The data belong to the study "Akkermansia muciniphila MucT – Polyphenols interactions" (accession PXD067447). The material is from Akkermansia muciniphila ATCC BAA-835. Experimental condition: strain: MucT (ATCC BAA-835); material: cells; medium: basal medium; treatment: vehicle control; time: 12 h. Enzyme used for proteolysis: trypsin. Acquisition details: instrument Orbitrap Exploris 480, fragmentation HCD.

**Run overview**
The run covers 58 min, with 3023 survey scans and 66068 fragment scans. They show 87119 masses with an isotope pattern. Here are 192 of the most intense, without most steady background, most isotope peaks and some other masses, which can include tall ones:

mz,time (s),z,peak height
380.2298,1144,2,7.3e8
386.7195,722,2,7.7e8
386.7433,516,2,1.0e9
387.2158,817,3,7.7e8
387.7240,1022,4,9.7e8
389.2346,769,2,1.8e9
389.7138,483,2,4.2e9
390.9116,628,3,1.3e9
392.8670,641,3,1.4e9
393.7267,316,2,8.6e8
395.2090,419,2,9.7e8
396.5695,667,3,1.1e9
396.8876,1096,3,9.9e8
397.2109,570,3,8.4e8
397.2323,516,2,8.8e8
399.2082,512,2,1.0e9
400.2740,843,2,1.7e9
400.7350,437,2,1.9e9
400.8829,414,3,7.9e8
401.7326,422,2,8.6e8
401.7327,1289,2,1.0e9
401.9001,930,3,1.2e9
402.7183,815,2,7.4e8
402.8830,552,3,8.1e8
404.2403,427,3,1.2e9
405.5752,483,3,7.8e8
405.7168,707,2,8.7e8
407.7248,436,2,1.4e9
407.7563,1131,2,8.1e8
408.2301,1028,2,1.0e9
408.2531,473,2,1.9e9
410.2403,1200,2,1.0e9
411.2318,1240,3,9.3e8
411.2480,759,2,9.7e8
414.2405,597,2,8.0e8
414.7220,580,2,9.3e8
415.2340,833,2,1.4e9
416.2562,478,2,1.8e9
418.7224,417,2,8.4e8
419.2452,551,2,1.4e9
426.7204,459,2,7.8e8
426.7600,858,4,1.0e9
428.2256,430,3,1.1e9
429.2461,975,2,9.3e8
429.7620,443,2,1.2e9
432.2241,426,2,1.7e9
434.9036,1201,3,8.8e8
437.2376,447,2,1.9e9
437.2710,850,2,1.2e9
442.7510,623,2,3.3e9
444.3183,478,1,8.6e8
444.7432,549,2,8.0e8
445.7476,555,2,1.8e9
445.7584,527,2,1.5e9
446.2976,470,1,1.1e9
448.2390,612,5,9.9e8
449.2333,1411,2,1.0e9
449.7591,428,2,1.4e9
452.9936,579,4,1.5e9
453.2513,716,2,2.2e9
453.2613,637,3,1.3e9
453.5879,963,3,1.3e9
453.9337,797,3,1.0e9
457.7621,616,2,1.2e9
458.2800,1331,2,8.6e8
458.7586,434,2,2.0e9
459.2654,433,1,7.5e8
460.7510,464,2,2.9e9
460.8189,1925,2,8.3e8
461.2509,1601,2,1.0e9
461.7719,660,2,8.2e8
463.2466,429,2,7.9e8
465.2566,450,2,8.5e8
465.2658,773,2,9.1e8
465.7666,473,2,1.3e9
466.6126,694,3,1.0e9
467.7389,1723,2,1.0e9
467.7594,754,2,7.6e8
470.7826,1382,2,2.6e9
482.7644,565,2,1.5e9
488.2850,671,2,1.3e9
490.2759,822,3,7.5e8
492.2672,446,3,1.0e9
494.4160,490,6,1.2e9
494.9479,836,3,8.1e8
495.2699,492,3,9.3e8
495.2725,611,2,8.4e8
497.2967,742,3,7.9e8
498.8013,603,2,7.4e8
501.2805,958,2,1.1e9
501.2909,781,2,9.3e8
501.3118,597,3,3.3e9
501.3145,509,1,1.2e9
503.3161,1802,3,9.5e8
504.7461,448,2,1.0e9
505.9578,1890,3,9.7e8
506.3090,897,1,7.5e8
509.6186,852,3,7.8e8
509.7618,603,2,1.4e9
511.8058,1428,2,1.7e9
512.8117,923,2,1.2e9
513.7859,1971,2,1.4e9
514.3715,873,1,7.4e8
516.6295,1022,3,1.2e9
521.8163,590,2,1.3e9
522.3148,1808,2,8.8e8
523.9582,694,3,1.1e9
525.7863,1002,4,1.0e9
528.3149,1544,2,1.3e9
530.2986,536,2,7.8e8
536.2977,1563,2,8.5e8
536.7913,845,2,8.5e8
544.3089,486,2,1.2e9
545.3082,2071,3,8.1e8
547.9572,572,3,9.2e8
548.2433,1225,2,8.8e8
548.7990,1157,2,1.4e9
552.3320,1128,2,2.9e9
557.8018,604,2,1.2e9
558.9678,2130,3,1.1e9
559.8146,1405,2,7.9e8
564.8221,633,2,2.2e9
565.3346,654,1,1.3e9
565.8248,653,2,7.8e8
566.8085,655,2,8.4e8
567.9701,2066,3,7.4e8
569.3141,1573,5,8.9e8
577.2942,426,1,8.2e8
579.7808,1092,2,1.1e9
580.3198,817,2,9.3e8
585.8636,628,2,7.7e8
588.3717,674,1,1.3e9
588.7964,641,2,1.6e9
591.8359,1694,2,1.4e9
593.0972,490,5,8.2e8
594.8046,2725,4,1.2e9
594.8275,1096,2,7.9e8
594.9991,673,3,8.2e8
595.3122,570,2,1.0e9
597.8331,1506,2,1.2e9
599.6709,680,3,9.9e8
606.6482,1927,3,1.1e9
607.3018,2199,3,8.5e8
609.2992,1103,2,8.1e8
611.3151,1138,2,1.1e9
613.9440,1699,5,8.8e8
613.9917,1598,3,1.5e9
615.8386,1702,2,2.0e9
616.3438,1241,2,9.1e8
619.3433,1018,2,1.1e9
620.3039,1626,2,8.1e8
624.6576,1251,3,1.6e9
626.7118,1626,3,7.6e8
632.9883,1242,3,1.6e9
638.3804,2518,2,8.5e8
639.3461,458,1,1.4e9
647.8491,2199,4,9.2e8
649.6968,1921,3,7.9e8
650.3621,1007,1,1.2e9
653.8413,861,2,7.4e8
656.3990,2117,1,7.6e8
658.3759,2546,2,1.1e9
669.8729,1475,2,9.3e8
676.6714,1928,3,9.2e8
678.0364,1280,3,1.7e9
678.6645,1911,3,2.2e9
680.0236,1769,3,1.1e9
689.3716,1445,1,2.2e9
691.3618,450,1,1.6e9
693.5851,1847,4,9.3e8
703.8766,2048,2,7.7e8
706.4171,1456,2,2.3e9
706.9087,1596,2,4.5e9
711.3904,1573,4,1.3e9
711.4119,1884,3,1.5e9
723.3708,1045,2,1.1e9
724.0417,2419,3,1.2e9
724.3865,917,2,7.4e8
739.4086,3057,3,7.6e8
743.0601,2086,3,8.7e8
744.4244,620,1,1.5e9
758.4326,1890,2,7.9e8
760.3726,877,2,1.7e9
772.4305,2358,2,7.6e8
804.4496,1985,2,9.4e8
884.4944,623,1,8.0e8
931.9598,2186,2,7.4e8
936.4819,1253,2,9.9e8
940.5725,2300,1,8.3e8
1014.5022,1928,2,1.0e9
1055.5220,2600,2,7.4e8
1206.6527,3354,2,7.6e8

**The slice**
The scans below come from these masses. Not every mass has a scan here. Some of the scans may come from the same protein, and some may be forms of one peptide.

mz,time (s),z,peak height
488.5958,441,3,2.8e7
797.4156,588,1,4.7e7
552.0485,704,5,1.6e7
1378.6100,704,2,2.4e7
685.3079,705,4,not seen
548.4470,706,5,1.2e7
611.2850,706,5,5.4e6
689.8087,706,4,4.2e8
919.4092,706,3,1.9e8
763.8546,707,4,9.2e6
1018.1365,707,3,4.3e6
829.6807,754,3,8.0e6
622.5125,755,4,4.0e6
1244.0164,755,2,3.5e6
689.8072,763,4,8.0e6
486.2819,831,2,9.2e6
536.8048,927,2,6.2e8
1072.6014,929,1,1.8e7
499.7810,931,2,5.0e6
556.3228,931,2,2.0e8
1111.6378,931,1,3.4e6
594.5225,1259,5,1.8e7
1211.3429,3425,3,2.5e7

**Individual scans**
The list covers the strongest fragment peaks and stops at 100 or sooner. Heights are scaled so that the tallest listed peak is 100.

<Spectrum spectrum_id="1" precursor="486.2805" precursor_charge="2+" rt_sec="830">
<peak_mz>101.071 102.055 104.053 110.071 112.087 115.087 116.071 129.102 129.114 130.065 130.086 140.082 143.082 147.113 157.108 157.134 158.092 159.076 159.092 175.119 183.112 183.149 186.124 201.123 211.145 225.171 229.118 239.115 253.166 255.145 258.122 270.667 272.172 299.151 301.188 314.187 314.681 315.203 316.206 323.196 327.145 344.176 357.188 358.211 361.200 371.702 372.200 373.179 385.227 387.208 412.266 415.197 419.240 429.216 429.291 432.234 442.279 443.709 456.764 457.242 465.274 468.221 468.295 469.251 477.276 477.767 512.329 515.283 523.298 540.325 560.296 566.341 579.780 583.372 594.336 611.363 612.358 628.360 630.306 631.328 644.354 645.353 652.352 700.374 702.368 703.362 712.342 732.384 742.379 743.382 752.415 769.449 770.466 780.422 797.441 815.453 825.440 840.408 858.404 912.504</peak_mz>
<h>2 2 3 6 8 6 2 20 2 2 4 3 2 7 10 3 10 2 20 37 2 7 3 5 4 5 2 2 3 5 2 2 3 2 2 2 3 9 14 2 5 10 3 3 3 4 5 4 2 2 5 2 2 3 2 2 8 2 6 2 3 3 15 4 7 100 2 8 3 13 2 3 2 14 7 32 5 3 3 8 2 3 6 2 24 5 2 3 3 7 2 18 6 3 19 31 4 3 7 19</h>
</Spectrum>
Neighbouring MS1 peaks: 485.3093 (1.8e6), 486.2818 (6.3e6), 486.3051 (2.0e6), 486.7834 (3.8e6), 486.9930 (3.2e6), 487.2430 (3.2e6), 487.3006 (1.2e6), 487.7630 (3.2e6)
Proposed sequence: RLAAQAWR
Confidence in the match: firm
From: Large ribosomal subunit protein bL32 (rpmF, B2UMG0)
Identified fragments: 175.119 y1; 361.200 y2; 432.234 y3; 560.296 y4; 631.328 y5; 702.368 y6; 815.453 y7; 412.266 b4; 540.325 b5; 270.667 b5^2+; 611.363 b6; 797.441 b7; 157.108 y1-18; 158.092 y1-17; 344.176 y2-17; 253.166 b2-17; 523.298 b5-17; 594.336 b6-17; 780.422 b7-17; 129.114 a1; 512.329 a5; 583.372 a6; 769.449 a7; 477.276 precursor-18^2+; 477.767 precursor-17^2+; 115.087 AA-28 internal; 143.082 AA internal; 258.122 AW internal; 101.071 Imm-Q; 112.087 Imm-R-17; 159.092 Imm-W

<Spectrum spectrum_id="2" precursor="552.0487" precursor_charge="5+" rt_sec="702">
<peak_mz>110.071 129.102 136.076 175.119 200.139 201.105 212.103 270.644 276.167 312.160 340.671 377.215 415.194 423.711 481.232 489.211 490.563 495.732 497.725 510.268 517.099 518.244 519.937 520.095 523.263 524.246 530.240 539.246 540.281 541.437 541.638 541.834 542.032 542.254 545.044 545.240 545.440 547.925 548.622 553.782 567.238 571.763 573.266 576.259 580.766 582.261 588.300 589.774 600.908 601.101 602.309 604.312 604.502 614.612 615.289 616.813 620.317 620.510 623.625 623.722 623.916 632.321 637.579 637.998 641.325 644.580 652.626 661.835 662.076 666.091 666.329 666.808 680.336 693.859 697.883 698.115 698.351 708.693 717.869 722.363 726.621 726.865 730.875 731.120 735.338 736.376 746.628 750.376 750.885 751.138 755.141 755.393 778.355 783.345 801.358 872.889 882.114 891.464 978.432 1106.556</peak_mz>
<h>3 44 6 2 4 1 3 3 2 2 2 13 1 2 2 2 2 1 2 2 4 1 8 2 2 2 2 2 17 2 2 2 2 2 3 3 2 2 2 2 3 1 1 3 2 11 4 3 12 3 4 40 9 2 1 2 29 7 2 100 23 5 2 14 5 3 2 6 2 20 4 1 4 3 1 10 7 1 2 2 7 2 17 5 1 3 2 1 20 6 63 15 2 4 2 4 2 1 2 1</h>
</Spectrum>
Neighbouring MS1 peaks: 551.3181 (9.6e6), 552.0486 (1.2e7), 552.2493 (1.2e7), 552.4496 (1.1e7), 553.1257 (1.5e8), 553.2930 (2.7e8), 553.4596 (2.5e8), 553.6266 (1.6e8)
Proposed sequence: LRKCQNCGSSTPGHTACPNCGTYTTR
Confidence in the match: firm
From: Large ribosomal subunit protein bL32 (rpmF, B2UMG0)
Identified fragments: 175.119 y1; 276.167 y2; 377.215 y3; 540.281 y4; 270.644 y4^2+; 641.325 y5; 698.351 y6; 801.358 y7; 423.711 b7^2+; 495.732 b9^2+; 539.246 b10^2+; 589.774 b11^2+; 666.808 b13^2+; 735.338 b14^2+; 490.563 b14^3+; 524.246 b15^3+; 547.925 b16^3+; 872.889 b17^2+; 582.261 b17^3+; 614.612 b18^3+; 978.432 b19^2+; 652.626 b19^3+; 312.160 y5-18^2+; 680.336 y6-18; 340.671 y6-18^2+; 783.345 y7-18; 497.725 y9-18^2+; 415.194 b7-17^2+; 530.240 b10-18^2+; 580.766 b11-18^2+; 110.071 Imm-H; 136.076 Imm-Y

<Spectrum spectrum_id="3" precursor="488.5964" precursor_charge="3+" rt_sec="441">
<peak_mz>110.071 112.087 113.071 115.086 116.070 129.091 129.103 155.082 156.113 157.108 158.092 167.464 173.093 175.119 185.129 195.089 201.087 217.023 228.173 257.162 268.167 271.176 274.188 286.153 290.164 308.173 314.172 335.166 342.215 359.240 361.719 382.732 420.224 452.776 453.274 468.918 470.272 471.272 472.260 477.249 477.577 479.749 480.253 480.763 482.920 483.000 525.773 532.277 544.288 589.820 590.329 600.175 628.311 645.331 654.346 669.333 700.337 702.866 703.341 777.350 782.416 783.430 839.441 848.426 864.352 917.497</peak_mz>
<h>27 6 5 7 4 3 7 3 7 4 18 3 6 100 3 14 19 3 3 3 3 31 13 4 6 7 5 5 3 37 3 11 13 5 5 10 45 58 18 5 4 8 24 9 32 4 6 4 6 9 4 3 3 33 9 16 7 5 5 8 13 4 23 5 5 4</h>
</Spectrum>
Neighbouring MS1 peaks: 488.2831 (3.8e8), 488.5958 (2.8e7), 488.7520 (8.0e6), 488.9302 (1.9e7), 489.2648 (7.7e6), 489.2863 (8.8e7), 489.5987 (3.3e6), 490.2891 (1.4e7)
Proposed sequence: no confident match

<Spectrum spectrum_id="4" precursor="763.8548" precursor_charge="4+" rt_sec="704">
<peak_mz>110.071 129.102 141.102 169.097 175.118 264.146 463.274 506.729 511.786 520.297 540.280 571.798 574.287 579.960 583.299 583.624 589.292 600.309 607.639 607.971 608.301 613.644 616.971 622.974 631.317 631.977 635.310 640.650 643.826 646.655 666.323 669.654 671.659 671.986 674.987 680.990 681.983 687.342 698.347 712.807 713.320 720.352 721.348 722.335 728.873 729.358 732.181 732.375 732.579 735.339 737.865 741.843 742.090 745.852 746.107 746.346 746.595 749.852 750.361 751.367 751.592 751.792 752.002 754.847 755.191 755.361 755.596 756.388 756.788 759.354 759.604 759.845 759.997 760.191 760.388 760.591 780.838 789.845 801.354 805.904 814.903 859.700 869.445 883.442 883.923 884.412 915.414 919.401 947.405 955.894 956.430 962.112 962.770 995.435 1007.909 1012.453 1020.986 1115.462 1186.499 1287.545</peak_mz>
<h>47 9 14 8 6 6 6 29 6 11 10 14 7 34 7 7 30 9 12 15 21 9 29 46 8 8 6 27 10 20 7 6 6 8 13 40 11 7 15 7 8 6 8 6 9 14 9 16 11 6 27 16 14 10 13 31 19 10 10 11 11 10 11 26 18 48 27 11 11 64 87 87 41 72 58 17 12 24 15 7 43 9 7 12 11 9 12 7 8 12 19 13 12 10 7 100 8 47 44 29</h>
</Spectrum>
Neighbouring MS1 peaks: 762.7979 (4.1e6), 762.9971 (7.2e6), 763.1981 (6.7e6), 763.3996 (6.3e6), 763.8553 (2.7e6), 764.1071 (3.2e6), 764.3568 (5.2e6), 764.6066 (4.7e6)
Compared with scan 2, this peptide measures about 296.18 Da heavier. Shared peaks include that scan's y1, y4, y6 and y7. Moved by the same mass, divided by the ion's charge: that scan's b7^2+ to 571.798 (b10^2+ here), b9^2+ to 643.826 (b12^2+ here), b10^2+ to 687.342 (b13^2+ here), b11^2+ to 737.865 (b14^2+ here), b13^2+ to 814.903 (b16^2+ here).
Proposed sequence: APKLRKCQNCGSSTPGHTACPNCGTYTTR
Confidence in the match: firm
From: Large ribosomal subunit protein bL32 (rpmF, B2UMG0)
Identified fragments: 175.118 y1; 540.280 y4; 698.347 y6; 801.354 y7; 1012.453 y9; 506.729 y9^2+; 1115.462 y10; 1186.499 y11; 1287.545 y12; 712.807 y13^2+; 789.845 y15^2+; 919.401 y26^3+; 962.112 y27^3+; 169.097 b2; 463.274 b8^2+; 520.297 b9^2+; 571.798 b10^2+; 600.309 b11^2+; 643.826 b12^2+; 687.342 b13^2+; 737.865 b14^2+; 814.903 b16^2+; 883.442 b17^2+; 589.292 b17^3+; 622.974 b18^3+; 646.655 b19^3+; 1020.986 b20^2+; 680.990 b20^3+; 995.435 y9-17; 780.838 y15-18^2+; 947.405 y19-17^2+; 511.786 b9-17^2+; 635.310 b12-17^2+; 729.358 b14-17^2+; 805.904 b16-18^2+; 141.102 a2; 759.354 precursor-18^4+; 759.604 precursor-17^4+; 110.071 Imm-H

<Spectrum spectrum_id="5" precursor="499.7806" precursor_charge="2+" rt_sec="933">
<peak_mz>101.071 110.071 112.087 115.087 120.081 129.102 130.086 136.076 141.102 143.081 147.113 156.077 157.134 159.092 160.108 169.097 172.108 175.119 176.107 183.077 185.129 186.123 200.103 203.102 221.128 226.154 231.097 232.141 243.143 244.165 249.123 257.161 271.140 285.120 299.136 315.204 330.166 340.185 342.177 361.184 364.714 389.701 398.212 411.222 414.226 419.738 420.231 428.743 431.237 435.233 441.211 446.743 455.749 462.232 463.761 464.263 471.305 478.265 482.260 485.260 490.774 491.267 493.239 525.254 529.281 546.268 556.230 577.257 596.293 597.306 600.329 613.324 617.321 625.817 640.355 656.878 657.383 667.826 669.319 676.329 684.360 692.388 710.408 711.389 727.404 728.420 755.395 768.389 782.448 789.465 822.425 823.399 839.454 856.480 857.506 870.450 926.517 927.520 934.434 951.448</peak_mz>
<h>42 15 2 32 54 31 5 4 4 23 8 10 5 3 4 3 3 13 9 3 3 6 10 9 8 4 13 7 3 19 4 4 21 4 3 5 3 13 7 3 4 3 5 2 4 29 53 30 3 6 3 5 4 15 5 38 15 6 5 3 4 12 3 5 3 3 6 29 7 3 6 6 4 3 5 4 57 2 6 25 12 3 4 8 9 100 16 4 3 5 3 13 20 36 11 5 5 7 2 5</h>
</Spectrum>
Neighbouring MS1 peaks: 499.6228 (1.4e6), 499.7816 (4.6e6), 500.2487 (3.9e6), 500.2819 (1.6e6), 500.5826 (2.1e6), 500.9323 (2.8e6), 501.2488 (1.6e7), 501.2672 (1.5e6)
Proposed sequence: AAQAWRAPK
Confidence in the match: firm
From: Large ribosomal subunit protein bL32 (rpmF, B2UMG0)
Identified fragments: 147.113 y1; 244.165 y2; 315.204 y3; 471.305 y4; 657.383 y5; 728.420 y6; 364.714 y6^2+; 856.480 y7; 428.743 y7^2+; 927.520 y8; 464.263 y8^2+; 143.081 b2; 271.140 b3; 342.177 b4; 684.360 b6; 755.395 b7; 129.102 y1-18; 130.086 y1-17; 226.154 y2-18; 640.355 y5-17; 711.389 y6-17; 839.454 y7-17; 420.231 y7-17^2+; 455.749 y8-17^2+; 115.087 a2; 243.143 a3; 727.404 a7; 490.774 precursor-18^2+; 491.267 precursor-17^2+; 141.102 AP-28 internal; 169.097 AP internal; 172.108 AQ-28 internal; 200.103 AQ internal; 414.226 AWR internal; 485.260 AWRA internal; 101.071 Imm-Q; 112.087 Imm-R-17; 159.092 Imm-W

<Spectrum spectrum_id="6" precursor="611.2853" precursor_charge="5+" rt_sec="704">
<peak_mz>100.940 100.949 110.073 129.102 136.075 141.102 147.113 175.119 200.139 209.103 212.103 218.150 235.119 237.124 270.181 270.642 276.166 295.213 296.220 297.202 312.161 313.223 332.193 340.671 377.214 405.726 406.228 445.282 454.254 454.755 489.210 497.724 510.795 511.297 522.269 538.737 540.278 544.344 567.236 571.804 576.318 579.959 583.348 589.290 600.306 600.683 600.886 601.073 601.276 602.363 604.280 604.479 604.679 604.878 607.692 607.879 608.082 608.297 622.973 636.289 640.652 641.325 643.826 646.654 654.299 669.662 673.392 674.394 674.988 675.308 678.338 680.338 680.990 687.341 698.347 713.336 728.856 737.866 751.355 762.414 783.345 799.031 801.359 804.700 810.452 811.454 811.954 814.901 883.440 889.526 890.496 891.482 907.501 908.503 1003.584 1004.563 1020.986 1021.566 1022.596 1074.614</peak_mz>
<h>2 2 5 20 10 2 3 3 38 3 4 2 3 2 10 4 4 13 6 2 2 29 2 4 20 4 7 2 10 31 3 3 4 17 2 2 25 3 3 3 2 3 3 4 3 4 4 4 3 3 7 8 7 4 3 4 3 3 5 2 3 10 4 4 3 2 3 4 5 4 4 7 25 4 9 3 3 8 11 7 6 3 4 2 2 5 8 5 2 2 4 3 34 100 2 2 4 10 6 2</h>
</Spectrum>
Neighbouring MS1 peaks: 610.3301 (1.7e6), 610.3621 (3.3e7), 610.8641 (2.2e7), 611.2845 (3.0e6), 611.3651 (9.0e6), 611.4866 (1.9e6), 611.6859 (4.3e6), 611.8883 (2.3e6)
The same neutral mass as scan 4, in a different charge state and at about the same time. Shared peaks include scan 4's b18^3+, b19^3+, b20^2+, b20^3+, y1, y4, y6 and y7.
Proposed sequence: APKLRKCQNCGSSTPGHTACPNCGTYTTR
Confidence in the match: firm
From: Large ribosomal subunit protein bL32 (rpmF, B2UMG0)
Identified fragments: 175.119 y1; 276.166 y2; 377.214 y3; 540.278 y4; 270.642 y4^2+; 641.325 y5; 698.347 y6; 801.359 y7; 571.804 b10^2+; 600.306 b11^2+; 643.826 b12^2+; 687.341 b13^2+; 737.866 b14^2+; 814.901 b16^2+; 883.440 b17^2+; 589.290 b17^3+; 622.973 b18^3+; 646.654 b19^3+; 1020.986 b20^2+; 680.990 b20^3+; 713.336 b21^3+; 751.355 b22^3+; 804.700 b24^3+; 522.269 y4-18; 312.161 y5-18^2+; 680.338 y6-18; 340.671 y6-18^2+; 783.345 y7-18; 497.724 y9-18^2+; 908.503 b8-17; 454.755 b8-17^2+; 1021.566 b9-18; 678.338 b13-18^2+; 728.856 b14-18^2+; 141.102 a2; 607.879 precursor-17^5+; 212.103 PN internal; 567.236 PGHTAC internal; 110.073 Imm-H; 136.075 Imm-Y; 608.082 precursor-17^5+ isotope
Likely also present: AKIPHEVLNAK, charge 2, m/z 610.36; its peaks: 147.113 y1; 200.139 b2; 218.150 y2; 313.223 b3; 332.193 y3; 544.344 y5; 673.392 y6; 810.452 y7; 907.501 y8

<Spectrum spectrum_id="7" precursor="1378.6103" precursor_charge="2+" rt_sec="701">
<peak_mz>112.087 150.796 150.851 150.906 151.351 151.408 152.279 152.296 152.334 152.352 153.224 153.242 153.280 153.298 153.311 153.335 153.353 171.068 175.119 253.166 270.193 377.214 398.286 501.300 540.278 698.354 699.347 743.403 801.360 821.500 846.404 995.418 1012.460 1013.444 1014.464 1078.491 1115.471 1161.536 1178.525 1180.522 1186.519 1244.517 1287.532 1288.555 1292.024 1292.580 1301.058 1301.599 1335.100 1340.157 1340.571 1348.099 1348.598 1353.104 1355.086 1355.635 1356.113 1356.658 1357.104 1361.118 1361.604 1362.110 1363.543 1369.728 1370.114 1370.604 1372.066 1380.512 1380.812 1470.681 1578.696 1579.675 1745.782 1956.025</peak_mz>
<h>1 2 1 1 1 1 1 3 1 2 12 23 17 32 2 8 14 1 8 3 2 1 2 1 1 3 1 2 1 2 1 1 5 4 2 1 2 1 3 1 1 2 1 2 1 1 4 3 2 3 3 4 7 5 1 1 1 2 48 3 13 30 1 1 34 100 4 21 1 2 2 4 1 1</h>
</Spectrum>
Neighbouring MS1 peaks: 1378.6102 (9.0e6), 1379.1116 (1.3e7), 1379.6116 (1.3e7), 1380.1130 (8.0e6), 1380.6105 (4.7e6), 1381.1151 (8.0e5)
The same neutral mass as scan 2, in a different charge state and at about the same time. Recurring here: scan 2's y1, y3, y4, y6 and y7.
Proposed sequence: LRKCQNCGSSTPGHTACPNCGTYTTR
Confidence in the match: firm
From: Large ribosomal subunit protein bL32 (rpmF, B2UMG0)
Identified fragments: 175.119 y1; 377.214 y3; 540.278 y4; 698.354 y6; 801.360 y7; 1012.460 y9; 1115.471 y10; 1186.519 y11; 1287.532 y12; 1578.696 y15; 270.193 b2; 398.286 b3; 501.300 b4; 743.403 b6; 846.404 b7; 1178.525 b11; 995.418 y9-17; 253.166 b2-17; 1161.536 b11-17; 1370.114 precursor-17^2+; 112.087 Imm-R-17; 1370.604 precursor-17^2+ isotope

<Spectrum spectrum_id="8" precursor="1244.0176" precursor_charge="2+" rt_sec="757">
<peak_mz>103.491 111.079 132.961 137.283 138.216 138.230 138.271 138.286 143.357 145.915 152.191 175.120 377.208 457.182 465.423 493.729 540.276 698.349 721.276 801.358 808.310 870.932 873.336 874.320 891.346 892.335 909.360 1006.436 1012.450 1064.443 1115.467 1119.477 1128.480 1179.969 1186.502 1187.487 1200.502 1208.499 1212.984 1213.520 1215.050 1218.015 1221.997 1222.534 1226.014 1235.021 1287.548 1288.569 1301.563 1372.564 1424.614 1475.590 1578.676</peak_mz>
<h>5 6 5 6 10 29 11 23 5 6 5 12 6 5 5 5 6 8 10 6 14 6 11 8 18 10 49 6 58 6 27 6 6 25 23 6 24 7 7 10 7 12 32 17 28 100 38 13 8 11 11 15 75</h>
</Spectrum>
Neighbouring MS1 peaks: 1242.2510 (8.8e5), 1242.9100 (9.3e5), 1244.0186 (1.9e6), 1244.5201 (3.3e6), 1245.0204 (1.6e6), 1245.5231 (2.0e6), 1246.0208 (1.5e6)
Against scan 7, the neutral mass is about 269.19 Da lighter. The peaks in common include scan 7's y4, y6, y7, y9, y10, y11, y12 and y15. Moved by the same mass: scan 7's b11 to 909.360 (b9 here).
Proposed sequence: KCQNCGSSTPGHTACPNCGTYTTR
Confidence in the match: firm
From: Large ribosomal subunit protein bL32 (rpmF, B2UMG0)
Identified fragments: 175.120 y1; 377.208 y3; 540.276 y4; 698.349 y6; 801.358 y7; 1012.450 y9; 1115.467 y10; 1186.502 y11; 1287.548 y12; 1424.614 y13; 1578.676 y15; 1064.443 y21^2+; 1128.480 y22^2+; 1179.969 y23^2+; 721.276 b7; 808.310 b8; 909.360 b9; 1200.502 b12; 1372.564 b14; 1475.590 b15; 1119.477 y22-18^2+; 457.182 b4-17; 891.346 b9-18; 892.335 b9-17; 1235.021 precursor-18^2+

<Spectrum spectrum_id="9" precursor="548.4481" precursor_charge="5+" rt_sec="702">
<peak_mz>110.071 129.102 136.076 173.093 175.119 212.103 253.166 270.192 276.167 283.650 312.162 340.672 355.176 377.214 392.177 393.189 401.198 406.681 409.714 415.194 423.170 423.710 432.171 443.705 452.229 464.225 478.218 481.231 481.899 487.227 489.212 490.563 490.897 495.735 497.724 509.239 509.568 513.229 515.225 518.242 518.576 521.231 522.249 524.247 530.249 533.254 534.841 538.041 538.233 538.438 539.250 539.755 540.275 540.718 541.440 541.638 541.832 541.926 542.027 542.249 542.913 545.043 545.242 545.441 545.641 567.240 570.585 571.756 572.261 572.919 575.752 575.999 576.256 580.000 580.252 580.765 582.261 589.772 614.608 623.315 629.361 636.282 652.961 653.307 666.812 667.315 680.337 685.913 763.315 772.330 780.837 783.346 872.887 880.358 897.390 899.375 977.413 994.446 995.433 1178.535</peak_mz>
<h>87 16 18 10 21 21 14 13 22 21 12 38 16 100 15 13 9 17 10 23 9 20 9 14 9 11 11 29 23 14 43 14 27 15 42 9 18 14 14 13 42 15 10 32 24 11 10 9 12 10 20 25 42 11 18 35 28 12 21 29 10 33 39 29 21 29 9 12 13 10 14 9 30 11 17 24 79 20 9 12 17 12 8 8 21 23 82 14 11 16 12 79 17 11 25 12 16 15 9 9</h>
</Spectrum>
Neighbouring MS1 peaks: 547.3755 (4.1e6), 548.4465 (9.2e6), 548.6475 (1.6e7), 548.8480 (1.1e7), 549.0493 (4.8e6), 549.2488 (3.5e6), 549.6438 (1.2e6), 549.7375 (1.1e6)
Relative to scan 7, this peptide measures about 18.00 Da lighter. Recurring here: that scan's b2, b11, y1, y3 and y4. Shifted by that mass: that scan's y6 to 680.337, y7 to 783.346, y9 to 994.446.
Proposed sequence: LRKCQNCGSSTPGHTACPNCGT(-18.01)YTTR
Confidence in the match: good
From: Large ribosomal subunit protein bL32 (rpmF, B2UMG0)
Identified fragments: 175.119 y1; 276.167 y2; 377.214 y3; 540.275 y4; 623.315 y5; 312.162 y5^2+; 680.337 y6; 340.672 y6^2+; 783.346 y7; 392.177 y7^2+; 897.390 y8; 994.446 y9; 497.724 y9^2+; 780.837 y15^2+; 270.192 b2; 629.361 b5; 423.710 b7^2+; 495.735 b9^2+; 539.250 b10^2+; 1178.535 b11; 589.772 b11^2+; 666.812 b13^2+; 490.563 b14^3+; 524.247 b15^3+; 872.887 b17^2+; 582.261 b17^3+; 614.608 b18^3+; 880.358 y8-17; 977.413 y9-17; 489.212 y9-17^2+; 540.718 y10-17^2+; 772.330 y15-17^2+; 253.166 b2-17; 415.194 b7-17^2+; 443.705 b8-17^2+; 487.227 b9-17^2+; 530.249 b10-18^2+; 580.765 b11-18^2+; 545.043 precursor-17^5+; 173.093 TA internal; 212.103 PN internal; 393.189 TPGH internal; 464.225 PGHTA internal; 110.071 Imm-H; 136.076 Imm-Y; 539.755 b10^2+ isotope; 545.242 precursor-17^5+ isotope; 545.441 precursor-17^5+ 2nd isotope; 545.641 precursor-17^5+ 3rd isotope; 667.315 b13^2+ isotope

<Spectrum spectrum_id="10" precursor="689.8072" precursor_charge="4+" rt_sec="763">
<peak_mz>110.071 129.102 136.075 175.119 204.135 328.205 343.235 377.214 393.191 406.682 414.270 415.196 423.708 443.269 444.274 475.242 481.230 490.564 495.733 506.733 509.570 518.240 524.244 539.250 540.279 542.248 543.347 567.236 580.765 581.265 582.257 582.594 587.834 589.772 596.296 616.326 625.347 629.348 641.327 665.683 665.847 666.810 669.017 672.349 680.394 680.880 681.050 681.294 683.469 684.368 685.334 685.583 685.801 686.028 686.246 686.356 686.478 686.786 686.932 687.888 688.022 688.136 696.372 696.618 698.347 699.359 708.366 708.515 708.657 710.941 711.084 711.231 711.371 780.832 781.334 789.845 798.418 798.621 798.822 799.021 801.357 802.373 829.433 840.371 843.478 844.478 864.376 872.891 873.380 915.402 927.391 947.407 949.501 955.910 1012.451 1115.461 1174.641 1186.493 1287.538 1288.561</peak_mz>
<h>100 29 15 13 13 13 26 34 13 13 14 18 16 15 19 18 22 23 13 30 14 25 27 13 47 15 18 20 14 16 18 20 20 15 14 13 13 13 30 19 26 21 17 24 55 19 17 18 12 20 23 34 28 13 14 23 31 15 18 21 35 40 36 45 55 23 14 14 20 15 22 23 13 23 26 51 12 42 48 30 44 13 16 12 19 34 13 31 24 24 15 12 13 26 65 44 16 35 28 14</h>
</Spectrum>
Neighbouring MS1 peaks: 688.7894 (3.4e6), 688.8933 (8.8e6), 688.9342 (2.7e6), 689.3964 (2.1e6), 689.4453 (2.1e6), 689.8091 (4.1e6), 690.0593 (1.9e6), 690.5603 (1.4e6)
Same neutral mass as scan 7, in a different charge state. The peaks in common include that scan's y3, y4, y6, y7, y9, y10, y11 and y12.
Proposed sequence: LRKCQNCGSSTPGHTACPNCGTYTTR
Confidence in the match: firm
From: Large ribosomal subunit protein bL32 (rpmF, B2UMG0)
Identified fragments: 175.119 y1; 377.214 y3; 540.279 y4; 641.327 y5; 698.347 y6; 801.357 y7; 915.402 y8; 1012.451 y9; 506.733 y9^2+; 1115.461 y10; 1186.493 y11; 1287.538 y12; 789.845 y15^2+; 840.371 y16^2+; 927.391 y18^2+; 955.910 y19^2+; 629.348 b5; 423.708 b7^2+; 495.733 b9^2+; 539.250 b10^2+; 589.772 b11^2+; 666.810 b13^2+; 490.564 b14^3+; 524.244 b15^3+; 872.891 b17^2+; 582.257 b17^3+; 780.832 y15-18^2+; 781.334 y15-17^2+; 947.407 y19-17^2+; 415.196 b7-17^2+; 580.765 b11-18^2+; 581.265 b11-17^2+; 864.376 b17-17^2+; 393.191 TPGH internal; 567.236 PGHTAC internal; 110.071 Imm-H; 136.075 Imm-Y; 582.594 b17^3+ isotope

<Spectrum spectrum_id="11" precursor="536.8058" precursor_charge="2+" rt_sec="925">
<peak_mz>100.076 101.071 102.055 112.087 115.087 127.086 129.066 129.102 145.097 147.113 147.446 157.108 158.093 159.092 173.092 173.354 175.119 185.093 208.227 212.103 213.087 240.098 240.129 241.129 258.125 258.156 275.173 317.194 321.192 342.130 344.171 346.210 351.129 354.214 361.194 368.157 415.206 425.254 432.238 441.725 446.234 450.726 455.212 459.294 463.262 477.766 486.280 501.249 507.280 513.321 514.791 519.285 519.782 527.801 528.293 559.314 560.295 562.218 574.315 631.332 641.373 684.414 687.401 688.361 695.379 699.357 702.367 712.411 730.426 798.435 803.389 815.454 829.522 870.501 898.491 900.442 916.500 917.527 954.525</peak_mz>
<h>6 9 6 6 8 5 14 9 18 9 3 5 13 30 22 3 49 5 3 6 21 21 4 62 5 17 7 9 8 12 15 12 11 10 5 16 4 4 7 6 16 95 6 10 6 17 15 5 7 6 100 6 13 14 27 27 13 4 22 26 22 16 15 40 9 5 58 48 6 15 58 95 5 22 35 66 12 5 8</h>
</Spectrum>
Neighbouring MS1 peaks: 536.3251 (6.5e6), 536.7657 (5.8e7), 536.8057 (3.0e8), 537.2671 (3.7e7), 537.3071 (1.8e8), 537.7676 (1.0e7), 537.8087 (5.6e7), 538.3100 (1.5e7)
Compared with scan 1, the neutral mass is about 101.05 Da heavier. The peaks in common include that scan's y1, y2, y3, y4, y5, y6 and y7. Moved by the same mass, divided by the ion's charge: scan 1's b4 to 513.321 (b5 here), b5 to 641.373 (b6 here), b5^2+ to 321.192 (b6^2+ here), b6 to 712.411 (b7 here), b7 to 898.491 (b8 here).
Proposed sequence: TRLAAQAWR
Confidence in the match: firm
From: Large ribosomal subunit protein bL32 (rpmF, B2UMG0)
Identified fragments: 175.119 y1; 361.194 y2; 432.238 y3; 560.295 y4; 631.332 y5; 702.367 y6; 815.454 y7; 486.280 y8^2+; 258.156 b2; 513.321 b5; 641.373 b6; 321.192 b6^2+; 712.411 b7; 898.491 b8; 157.108 y1-18; 158.093 y1-17; 344.171 y2-17; 415.206 y3-17; 798.435 y7-17; 954.525 y8-17; 477.766 y8-17^2+; 241.129 b2-17; 354.214 b3-17; 425.254 b4-17; 695.379 b7-17; 684.414 a7; 870.501 a8; 527.801 precursor-18^2+; 528.293 precursor-17^2+; 258.125 AW internal; 101.071 Imm-Q; 112.087 Imm-R-17; 159.092 Imm-W
Likely also present: ATPDELEAAR, charge 2, m/z 536.77; its peaks: 173.092 b2; 317.194 y3; 446.234 y4; 688.361 y6; 803.389 y7; 900.442 y8

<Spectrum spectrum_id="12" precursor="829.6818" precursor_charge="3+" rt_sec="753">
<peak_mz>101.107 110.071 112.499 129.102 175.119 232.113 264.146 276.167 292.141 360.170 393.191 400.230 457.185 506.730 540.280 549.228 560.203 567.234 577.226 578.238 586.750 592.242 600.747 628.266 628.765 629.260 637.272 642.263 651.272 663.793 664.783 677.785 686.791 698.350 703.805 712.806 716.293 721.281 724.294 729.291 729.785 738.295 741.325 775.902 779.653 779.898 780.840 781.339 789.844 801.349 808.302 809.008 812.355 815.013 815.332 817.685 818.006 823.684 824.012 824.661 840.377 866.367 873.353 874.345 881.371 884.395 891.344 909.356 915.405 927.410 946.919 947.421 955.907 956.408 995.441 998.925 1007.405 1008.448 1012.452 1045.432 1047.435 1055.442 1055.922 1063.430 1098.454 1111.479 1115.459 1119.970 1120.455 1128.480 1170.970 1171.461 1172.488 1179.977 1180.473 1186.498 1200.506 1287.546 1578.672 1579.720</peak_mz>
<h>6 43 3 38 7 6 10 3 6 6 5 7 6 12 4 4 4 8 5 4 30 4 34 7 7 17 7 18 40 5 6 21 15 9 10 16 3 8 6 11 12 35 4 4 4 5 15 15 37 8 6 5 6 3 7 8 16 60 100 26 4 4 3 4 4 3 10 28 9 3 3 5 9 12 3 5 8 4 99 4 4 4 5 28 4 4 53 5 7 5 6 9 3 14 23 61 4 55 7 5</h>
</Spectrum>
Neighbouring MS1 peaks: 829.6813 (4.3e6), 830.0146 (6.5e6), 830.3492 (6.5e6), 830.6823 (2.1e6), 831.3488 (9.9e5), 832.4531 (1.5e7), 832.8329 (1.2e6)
Same neutral mass as scan 8, in a different charge state and at about the same time. Recurring here: that scan's y7, y9, y10, y11, y12, y15, y22^2+ and y23^2+.
Proposed sequence: KCQNCGSSTPGHTACPNCGTYTTR
Confidence in the match: firm
From: Large ribosomal subunit protein bL32 (rpmF, B2UMG0)
Identified fragments: 175.119 y1; 276.167 y2; 540.280 y4; 698.350 y6; 801.349 y7; 915.405 y8; 1012.452 y9; 506.730 y9^2+; 1115.459 y10; 1186.498 y11; 1287.546 y12; 712.806 y13^2+; 741.325 y14^2+; 1578.672 y15; 789.844 y15^2+; 840.377 y16^2+; 927.410 y18^2+; 955.907 y19^2+; 1007.405 y20^2+; 1128.480 y22^2+; 1179.977 y23^2+; 232.113 b2; 360.170 b3; 577.226 b5; 721.281 b7; 808.302 b8; 909.356 b9; 1063.430 b11; 1200.506 b12; 600.747 b12^2+; 651.272 b13^2+; 686.791 b14^2+; 738.295 b15^2+; 1055.922 b21^2+; 995.441 y9-17; 1098.454 y10-17; 549.228 y10-18^2+; 703.805 y13-18^2+; 780.840 y15-18^2+; 781.339 y15-17^2+; 946.919 y19-18^2+; 1055.442 y21-18^2+; 1119.970 y22-17^2+; 1170.970 y23-18^2+; 1171.461 y23-17^2+; 457.185 b4-17; 560.203 b5-17; 891.344 b9-18; 1045.432 b11-18; 592.242 b12-17^2+; 642.263 b13-18^2+; 677.785 b14-18^2+; 729.291 b15-18^2+; 729.785 b15-17^2+; 101.107 a1; 1172.488 a12; 823.684 precursor-18^3+; 824.012 precursor-17^3+; 292.141 PGH internal; 393.191 TPGH internal; 567.234 PGHTAC internal; 110.071 Imm-H; 947.421 y19-18^2+ isotope; 956.408 y19^2+ isotope; 1180.473 y23^2+ isotope

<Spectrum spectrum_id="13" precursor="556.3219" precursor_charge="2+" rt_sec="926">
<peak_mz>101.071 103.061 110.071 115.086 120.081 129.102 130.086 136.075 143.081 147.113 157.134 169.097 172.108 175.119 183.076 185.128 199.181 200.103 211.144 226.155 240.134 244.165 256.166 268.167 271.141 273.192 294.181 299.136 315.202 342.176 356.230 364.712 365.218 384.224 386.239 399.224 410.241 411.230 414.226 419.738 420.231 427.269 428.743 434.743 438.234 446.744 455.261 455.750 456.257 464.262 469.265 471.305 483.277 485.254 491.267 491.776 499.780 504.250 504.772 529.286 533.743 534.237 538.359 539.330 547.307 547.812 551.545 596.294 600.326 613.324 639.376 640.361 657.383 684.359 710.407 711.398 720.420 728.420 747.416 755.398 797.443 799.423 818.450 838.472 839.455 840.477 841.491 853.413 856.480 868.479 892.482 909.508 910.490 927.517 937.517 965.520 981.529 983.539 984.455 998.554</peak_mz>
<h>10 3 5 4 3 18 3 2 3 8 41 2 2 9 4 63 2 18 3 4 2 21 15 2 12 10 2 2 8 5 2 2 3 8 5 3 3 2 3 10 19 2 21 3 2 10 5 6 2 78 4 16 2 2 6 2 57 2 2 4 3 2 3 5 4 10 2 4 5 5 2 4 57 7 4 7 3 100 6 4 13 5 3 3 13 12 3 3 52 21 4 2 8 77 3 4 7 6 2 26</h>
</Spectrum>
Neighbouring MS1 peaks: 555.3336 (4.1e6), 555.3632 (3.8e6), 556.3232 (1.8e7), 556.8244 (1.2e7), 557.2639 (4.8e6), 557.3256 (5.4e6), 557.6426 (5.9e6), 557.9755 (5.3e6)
Relative to scan 5, this peptide measures about 113.08 Da heavier. The two peak together, so the shorter may have broken off the longer in the ion source. Recurring here: scan 5's y4, y5, y6, y6^2+, y7, y7^2+, y8 and y8^2+. Shifted by that mass: scan 5's b2 to 256.166 (b3 here), b3 to 384.224 (b4 here), b4 to 455.261 (b5 here), b6 to 797.443 (b7 here), b7 to 868.479 (b8 here).
Proposed sequence: LAAQAWRAPK
Confidence in the match: firm
From: Large ribosomal subunit protein bL32 (rpmF, B2UMG0)
Identified fragments: 147.113 y1; 244.165 y2; 315.202 y3; 471.305 y4; 657.383 y5; 728.420 y6; 364.712 y6^2+; 856.480 y7; 428.743 y7^2+; 927.517 y8; 464.262 y8^2+; 998.554 y9; 499.780 y9^2+; 185.128 b2; 256.166 b3; 384.224 b4; 455.261 b5; 797.443 b7; 399.224 b7^2+; 868.479 b8; 434.743 b8^2+; 129.102 y1-18; 130.086 y1-17; 226.155 y2-18; 640.361 y5-17; 711.398 y6-17; 839.455 y7-17; 420.231 y7-17^2+; 910.490 y8-17; 455.750 y8-17^2+; 981.529 y9-17; 491.267 y9-17^2+; 438.234 b5-17; 157.134 a2; 356.230 a4; 427.269 a5; 547.812 precursor-17^2+; 115.086 AA-28 internal; 143.081 AA internal; 169.097 AP internal; 172.108 AQ-28 internal; 200.103 AQ internal; 271.141 AAQ internal; 342.176 AAQA internal; 414.226 AWR internal; 101.071 Imm-Q

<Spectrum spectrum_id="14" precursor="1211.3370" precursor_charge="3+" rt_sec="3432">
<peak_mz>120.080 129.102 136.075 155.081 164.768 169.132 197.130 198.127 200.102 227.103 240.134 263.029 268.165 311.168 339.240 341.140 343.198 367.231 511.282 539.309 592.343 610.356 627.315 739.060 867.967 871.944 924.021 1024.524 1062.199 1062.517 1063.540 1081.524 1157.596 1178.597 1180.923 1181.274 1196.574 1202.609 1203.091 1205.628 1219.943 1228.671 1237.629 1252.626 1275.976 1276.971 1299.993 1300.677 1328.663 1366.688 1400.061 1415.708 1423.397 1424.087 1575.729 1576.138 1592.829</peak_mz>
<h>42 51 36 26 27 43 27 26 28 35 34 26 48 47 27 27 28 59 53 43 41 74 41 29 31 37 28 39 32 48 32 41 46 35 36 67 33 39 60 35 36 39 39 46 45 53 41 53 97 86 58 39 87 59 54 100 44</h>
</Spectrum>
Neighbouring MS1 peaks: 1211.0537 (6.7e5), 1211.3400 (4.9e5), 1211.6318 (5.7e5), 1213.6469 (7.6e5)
Proposed sequence: unidentified

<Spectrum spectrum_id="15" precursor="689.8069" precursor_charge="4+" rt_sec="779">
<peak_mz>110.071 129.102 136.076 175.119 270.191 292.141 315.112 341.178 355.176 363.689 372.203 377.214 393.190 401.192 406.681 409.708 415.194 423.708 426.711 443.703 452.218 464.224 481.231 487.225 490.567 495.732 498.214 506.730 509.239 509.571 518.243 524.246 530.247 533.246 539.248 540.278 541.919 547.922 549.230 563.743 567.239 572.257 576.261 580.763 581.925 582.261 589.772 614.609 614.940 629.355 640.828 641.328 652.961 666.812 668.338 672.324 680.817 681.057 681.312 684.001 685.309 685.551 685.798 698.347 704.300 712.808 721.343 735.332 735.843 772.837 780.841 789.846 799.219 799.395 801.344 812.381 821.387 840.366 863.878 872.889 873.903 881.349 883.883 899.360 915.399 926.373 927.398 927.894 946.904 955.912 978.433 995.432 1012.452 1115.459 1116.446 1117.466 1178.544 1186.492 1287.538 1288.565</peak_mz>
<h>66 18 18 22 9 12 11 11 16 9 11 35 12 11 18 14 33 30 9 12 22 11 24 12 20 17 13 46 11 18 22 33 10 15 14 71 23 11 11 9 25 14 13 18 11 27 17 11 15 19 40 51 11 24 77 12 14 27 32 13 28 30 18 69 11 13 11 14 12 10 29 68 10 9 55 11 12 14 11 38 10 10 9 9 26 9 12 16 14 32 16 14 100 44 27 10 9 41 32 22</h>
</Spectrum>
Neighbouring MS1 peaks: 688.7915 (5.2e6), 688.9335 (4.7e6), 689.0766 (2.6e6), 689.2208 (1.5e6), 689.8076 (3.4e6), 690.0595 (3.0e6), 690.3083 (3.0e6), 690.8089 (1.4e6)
Same precursor as scan 10 and at about the same time. The peaks in common include that scan's y9^2+, y10, y11, y12, y15^2+, y16^2+, y18^2+ and y19^2+.
Proposed sequence: LRKCQNCGSSTPGHTACPNCGTYTTR
Confidence in the match: firm
From: Large ribosomal subunit protein bL32 (rpmF, B2UMG0)
Identified fragments: 175.119 y1; 377.214 y3; 540.278 y4; 641.328 y5; 698.347 y6; 915.399 y8; 1012.452 y9; 506.730 y9^2+; 1115.459 y10; 1186.492 y11; 1287.538 y12; 712.808 y13^2+; 789.846 y15^2+; 840.366 y16^2+; 883.883 y17^2+; 927.398 y18^2+; 955.912 y19^2+; 270.191 b2; 629.355 b5; 372.203 b6^2+; 423.708 b7^2+; 452.218 b8^2+; 495.732 b9^2+; 539.248 b10^2+; 1178.544 b11; 589.772 b11^2+; 666.812 b13^2+; 735.332 b14^2+; 490.567 b14^3+; 524.246 b15^3+; 821.387 b16^2+; 547.922 b16^3+; 872.889 b17^2+; 582.261 b17^3+; 614.609 b18^3+; 978.433 b19^2+; 681.312 y6-17; 995.432 y9-17; 498.214 y9-17^2+; 549.230 y10-18^2+; 704.300 y13-17^2+; 780.841 y15-18^2+; 946.904 y19-18^2+; 363.689 b6-17^2+; 415.194 b7-17^2+; 443.703 b8-17^2+; 487.225 b9-17^2+; 530.247 b10-18^2+; 580.763 b11-18^2+; 812.381 b16-18^2+; 863.878 b17-18^2+; 685.309 precursor-18^4+; 685.551 precursor-17^4+; 292.141 PGH internal; 315.112 CPN internal; 393.190 TPGH internal; 464.224 PGHTA internal; 110.071 Imm-H; 136.076 Imm-Y; 614.940 b18^3+ isotope; 685.798 precursor-17^4+ isotope; 927.894 y18^2+ isotope

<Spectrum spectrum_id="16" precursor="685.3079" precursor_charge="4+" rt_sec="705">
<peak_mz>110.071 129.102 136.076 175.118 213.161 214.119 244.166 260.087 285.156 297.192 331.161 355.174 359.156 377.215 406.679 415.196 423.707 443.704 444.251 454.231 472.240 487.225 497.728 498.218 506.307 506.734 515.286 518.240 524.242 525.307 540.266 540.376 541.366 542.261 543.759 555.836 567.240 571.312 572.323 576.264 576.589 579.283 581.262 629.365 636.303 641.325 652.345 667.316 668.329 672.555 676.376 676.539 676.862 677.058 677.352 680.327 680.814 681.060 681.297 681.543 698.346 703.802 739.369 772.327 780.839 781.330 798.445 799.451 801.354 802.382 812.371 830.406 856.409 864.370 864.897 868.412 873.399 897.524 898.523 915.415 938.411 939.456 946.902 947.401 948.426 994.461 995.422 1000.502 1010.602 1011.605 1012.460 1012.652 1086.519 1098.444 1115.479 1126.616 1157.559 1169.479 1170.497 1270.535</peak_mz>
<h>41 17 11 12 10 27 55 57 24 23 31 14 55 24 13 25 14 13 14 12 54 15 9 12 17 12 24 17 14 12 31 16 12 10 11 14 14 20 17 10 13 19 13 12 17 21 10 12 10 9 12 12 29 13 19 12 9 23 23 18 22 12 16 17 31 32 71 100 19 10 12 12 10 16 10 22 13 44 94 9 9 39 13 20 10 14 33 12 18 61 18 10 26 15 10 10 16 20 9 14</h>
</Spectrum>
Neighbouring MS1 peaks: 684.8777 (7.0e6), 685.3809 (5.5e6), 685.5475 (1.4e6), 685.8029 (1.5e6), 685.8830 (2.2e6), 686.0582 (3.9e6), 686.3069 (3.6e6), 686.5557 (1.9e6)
Same neutral mass as scan 9, in a different charge state and at about the same time. A modification may sit on another residue here, which would move the fragments between the two sites. Recurring here: scan 9's b5, b7^2+, y1, y3 and y15^2+.
Proposed sequence: LRKCQNCGSSTPGHT(-18.01)ACPNCGTYTTR
Confidence in the match: good
From: Large ribosomal subunit protein bL32 (rpmF, B2UMG0)
Identified fragments: 175.118 y1; 377.215 y3; 641.325 y5; 698.346 y6; 801.354 y7; 915.415 y8; 1012.460 y9; 506.734 y9^2+; 1115.479 y10; 703.802 y13^2+; 780.839 y15^2+; 946.902 y19^2+; 629.365 b5; 423.707 b7^2+; 518.240 b15^3+; 812.371 b16^2+; 576.264 b17^3+; 680.327 y6-18; 994.461 y9-18; 995.422 y9-17; 497.728 y9-18^2+; 498.218 y9-17^2+; 1098.444 y10-17; 1169.479 y11-17; 772.327 y15-17^2+; 415.196 b7-17^2+; 443.704 b8-17^2+; 487.225 b9-17^2+; 581.262 b11-17^2+; 680.814 precursor-18^4+; 681.060 precursor-17^4+; 110.071 Imm-H; 136.076 Imm-Y; 947.401 y19^2+ isotope

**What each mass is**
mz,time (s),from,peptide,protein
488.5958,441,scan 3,unknown,-
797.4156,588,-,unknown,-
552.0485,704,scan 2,LRKCQNCGSSTPGHTACPNCGTYTTR,rpmF
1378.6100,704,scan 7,LRKCQNCGSSTPGHTACPNCGTYTTR,rpmF
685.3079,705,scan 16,LRKCQNCGSSTPGHT(-18.01)ACPNCGTYTTR,rpmF
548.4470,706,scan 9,LRKCQNCGSSTPGHTACPNCGT(-18.01)YTTR,rpmF
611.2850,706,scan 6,APKLRKCQNCGSSTPGHTACPNCGTYTTR,rpmF
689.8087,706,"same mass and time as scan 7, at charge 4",LRKCQNCGSSTPGHTACPNCGTYTTR,rpmF
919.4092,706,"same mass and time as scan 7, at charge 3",LRKCQNCGSSTPGHTACPNCGTYTTR,rpmF
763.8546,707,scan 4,APKLRKCQNCGSSTPGHTACPNCGTYTTR,rpmF
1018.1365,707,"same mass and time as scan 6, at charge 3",APKLRKCQNCGSSTPGHTACPNCGTYTTR,rpmF
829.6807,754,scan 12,KCQNCGSSTPGHTACPNCGTYTTR,rpmF
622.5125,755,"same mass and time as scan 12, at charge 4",KCQNCGSSTPGHTACPNCGTYTTR,rpmF
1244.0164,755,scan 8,KCQNCGSSTPGHTACPNCGTYTTR,rpmF
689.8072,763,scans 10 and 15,LRKCQNCGSSTPGHTACPNCGTYTTR,rpmF
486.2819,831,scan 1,RLAAQAWR,rpmF
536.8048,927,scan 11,TRLAAQAWR,rpmF
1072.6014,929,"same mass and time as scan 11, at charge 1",TRLAAQAWR,rpmF
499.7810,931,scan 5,AAQAWRAPK,rpmF
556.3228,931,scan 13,LAAQAWRAPK,rpmF
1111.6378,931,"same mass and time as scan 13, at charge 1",LAAQAWRAPK,rpmF
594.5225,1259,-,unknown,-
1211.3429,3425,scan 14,unknown,-

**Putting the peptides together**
- Scans 1, 2, 4, 5, 6, 7, 8, 9, 10, 11, 12, 13, 15 and 16: 7 peptides of Large ribosomal subunit protein bL32 (rpmF, B2UMG0). These scans cover residues 15-52 of its 63 residues.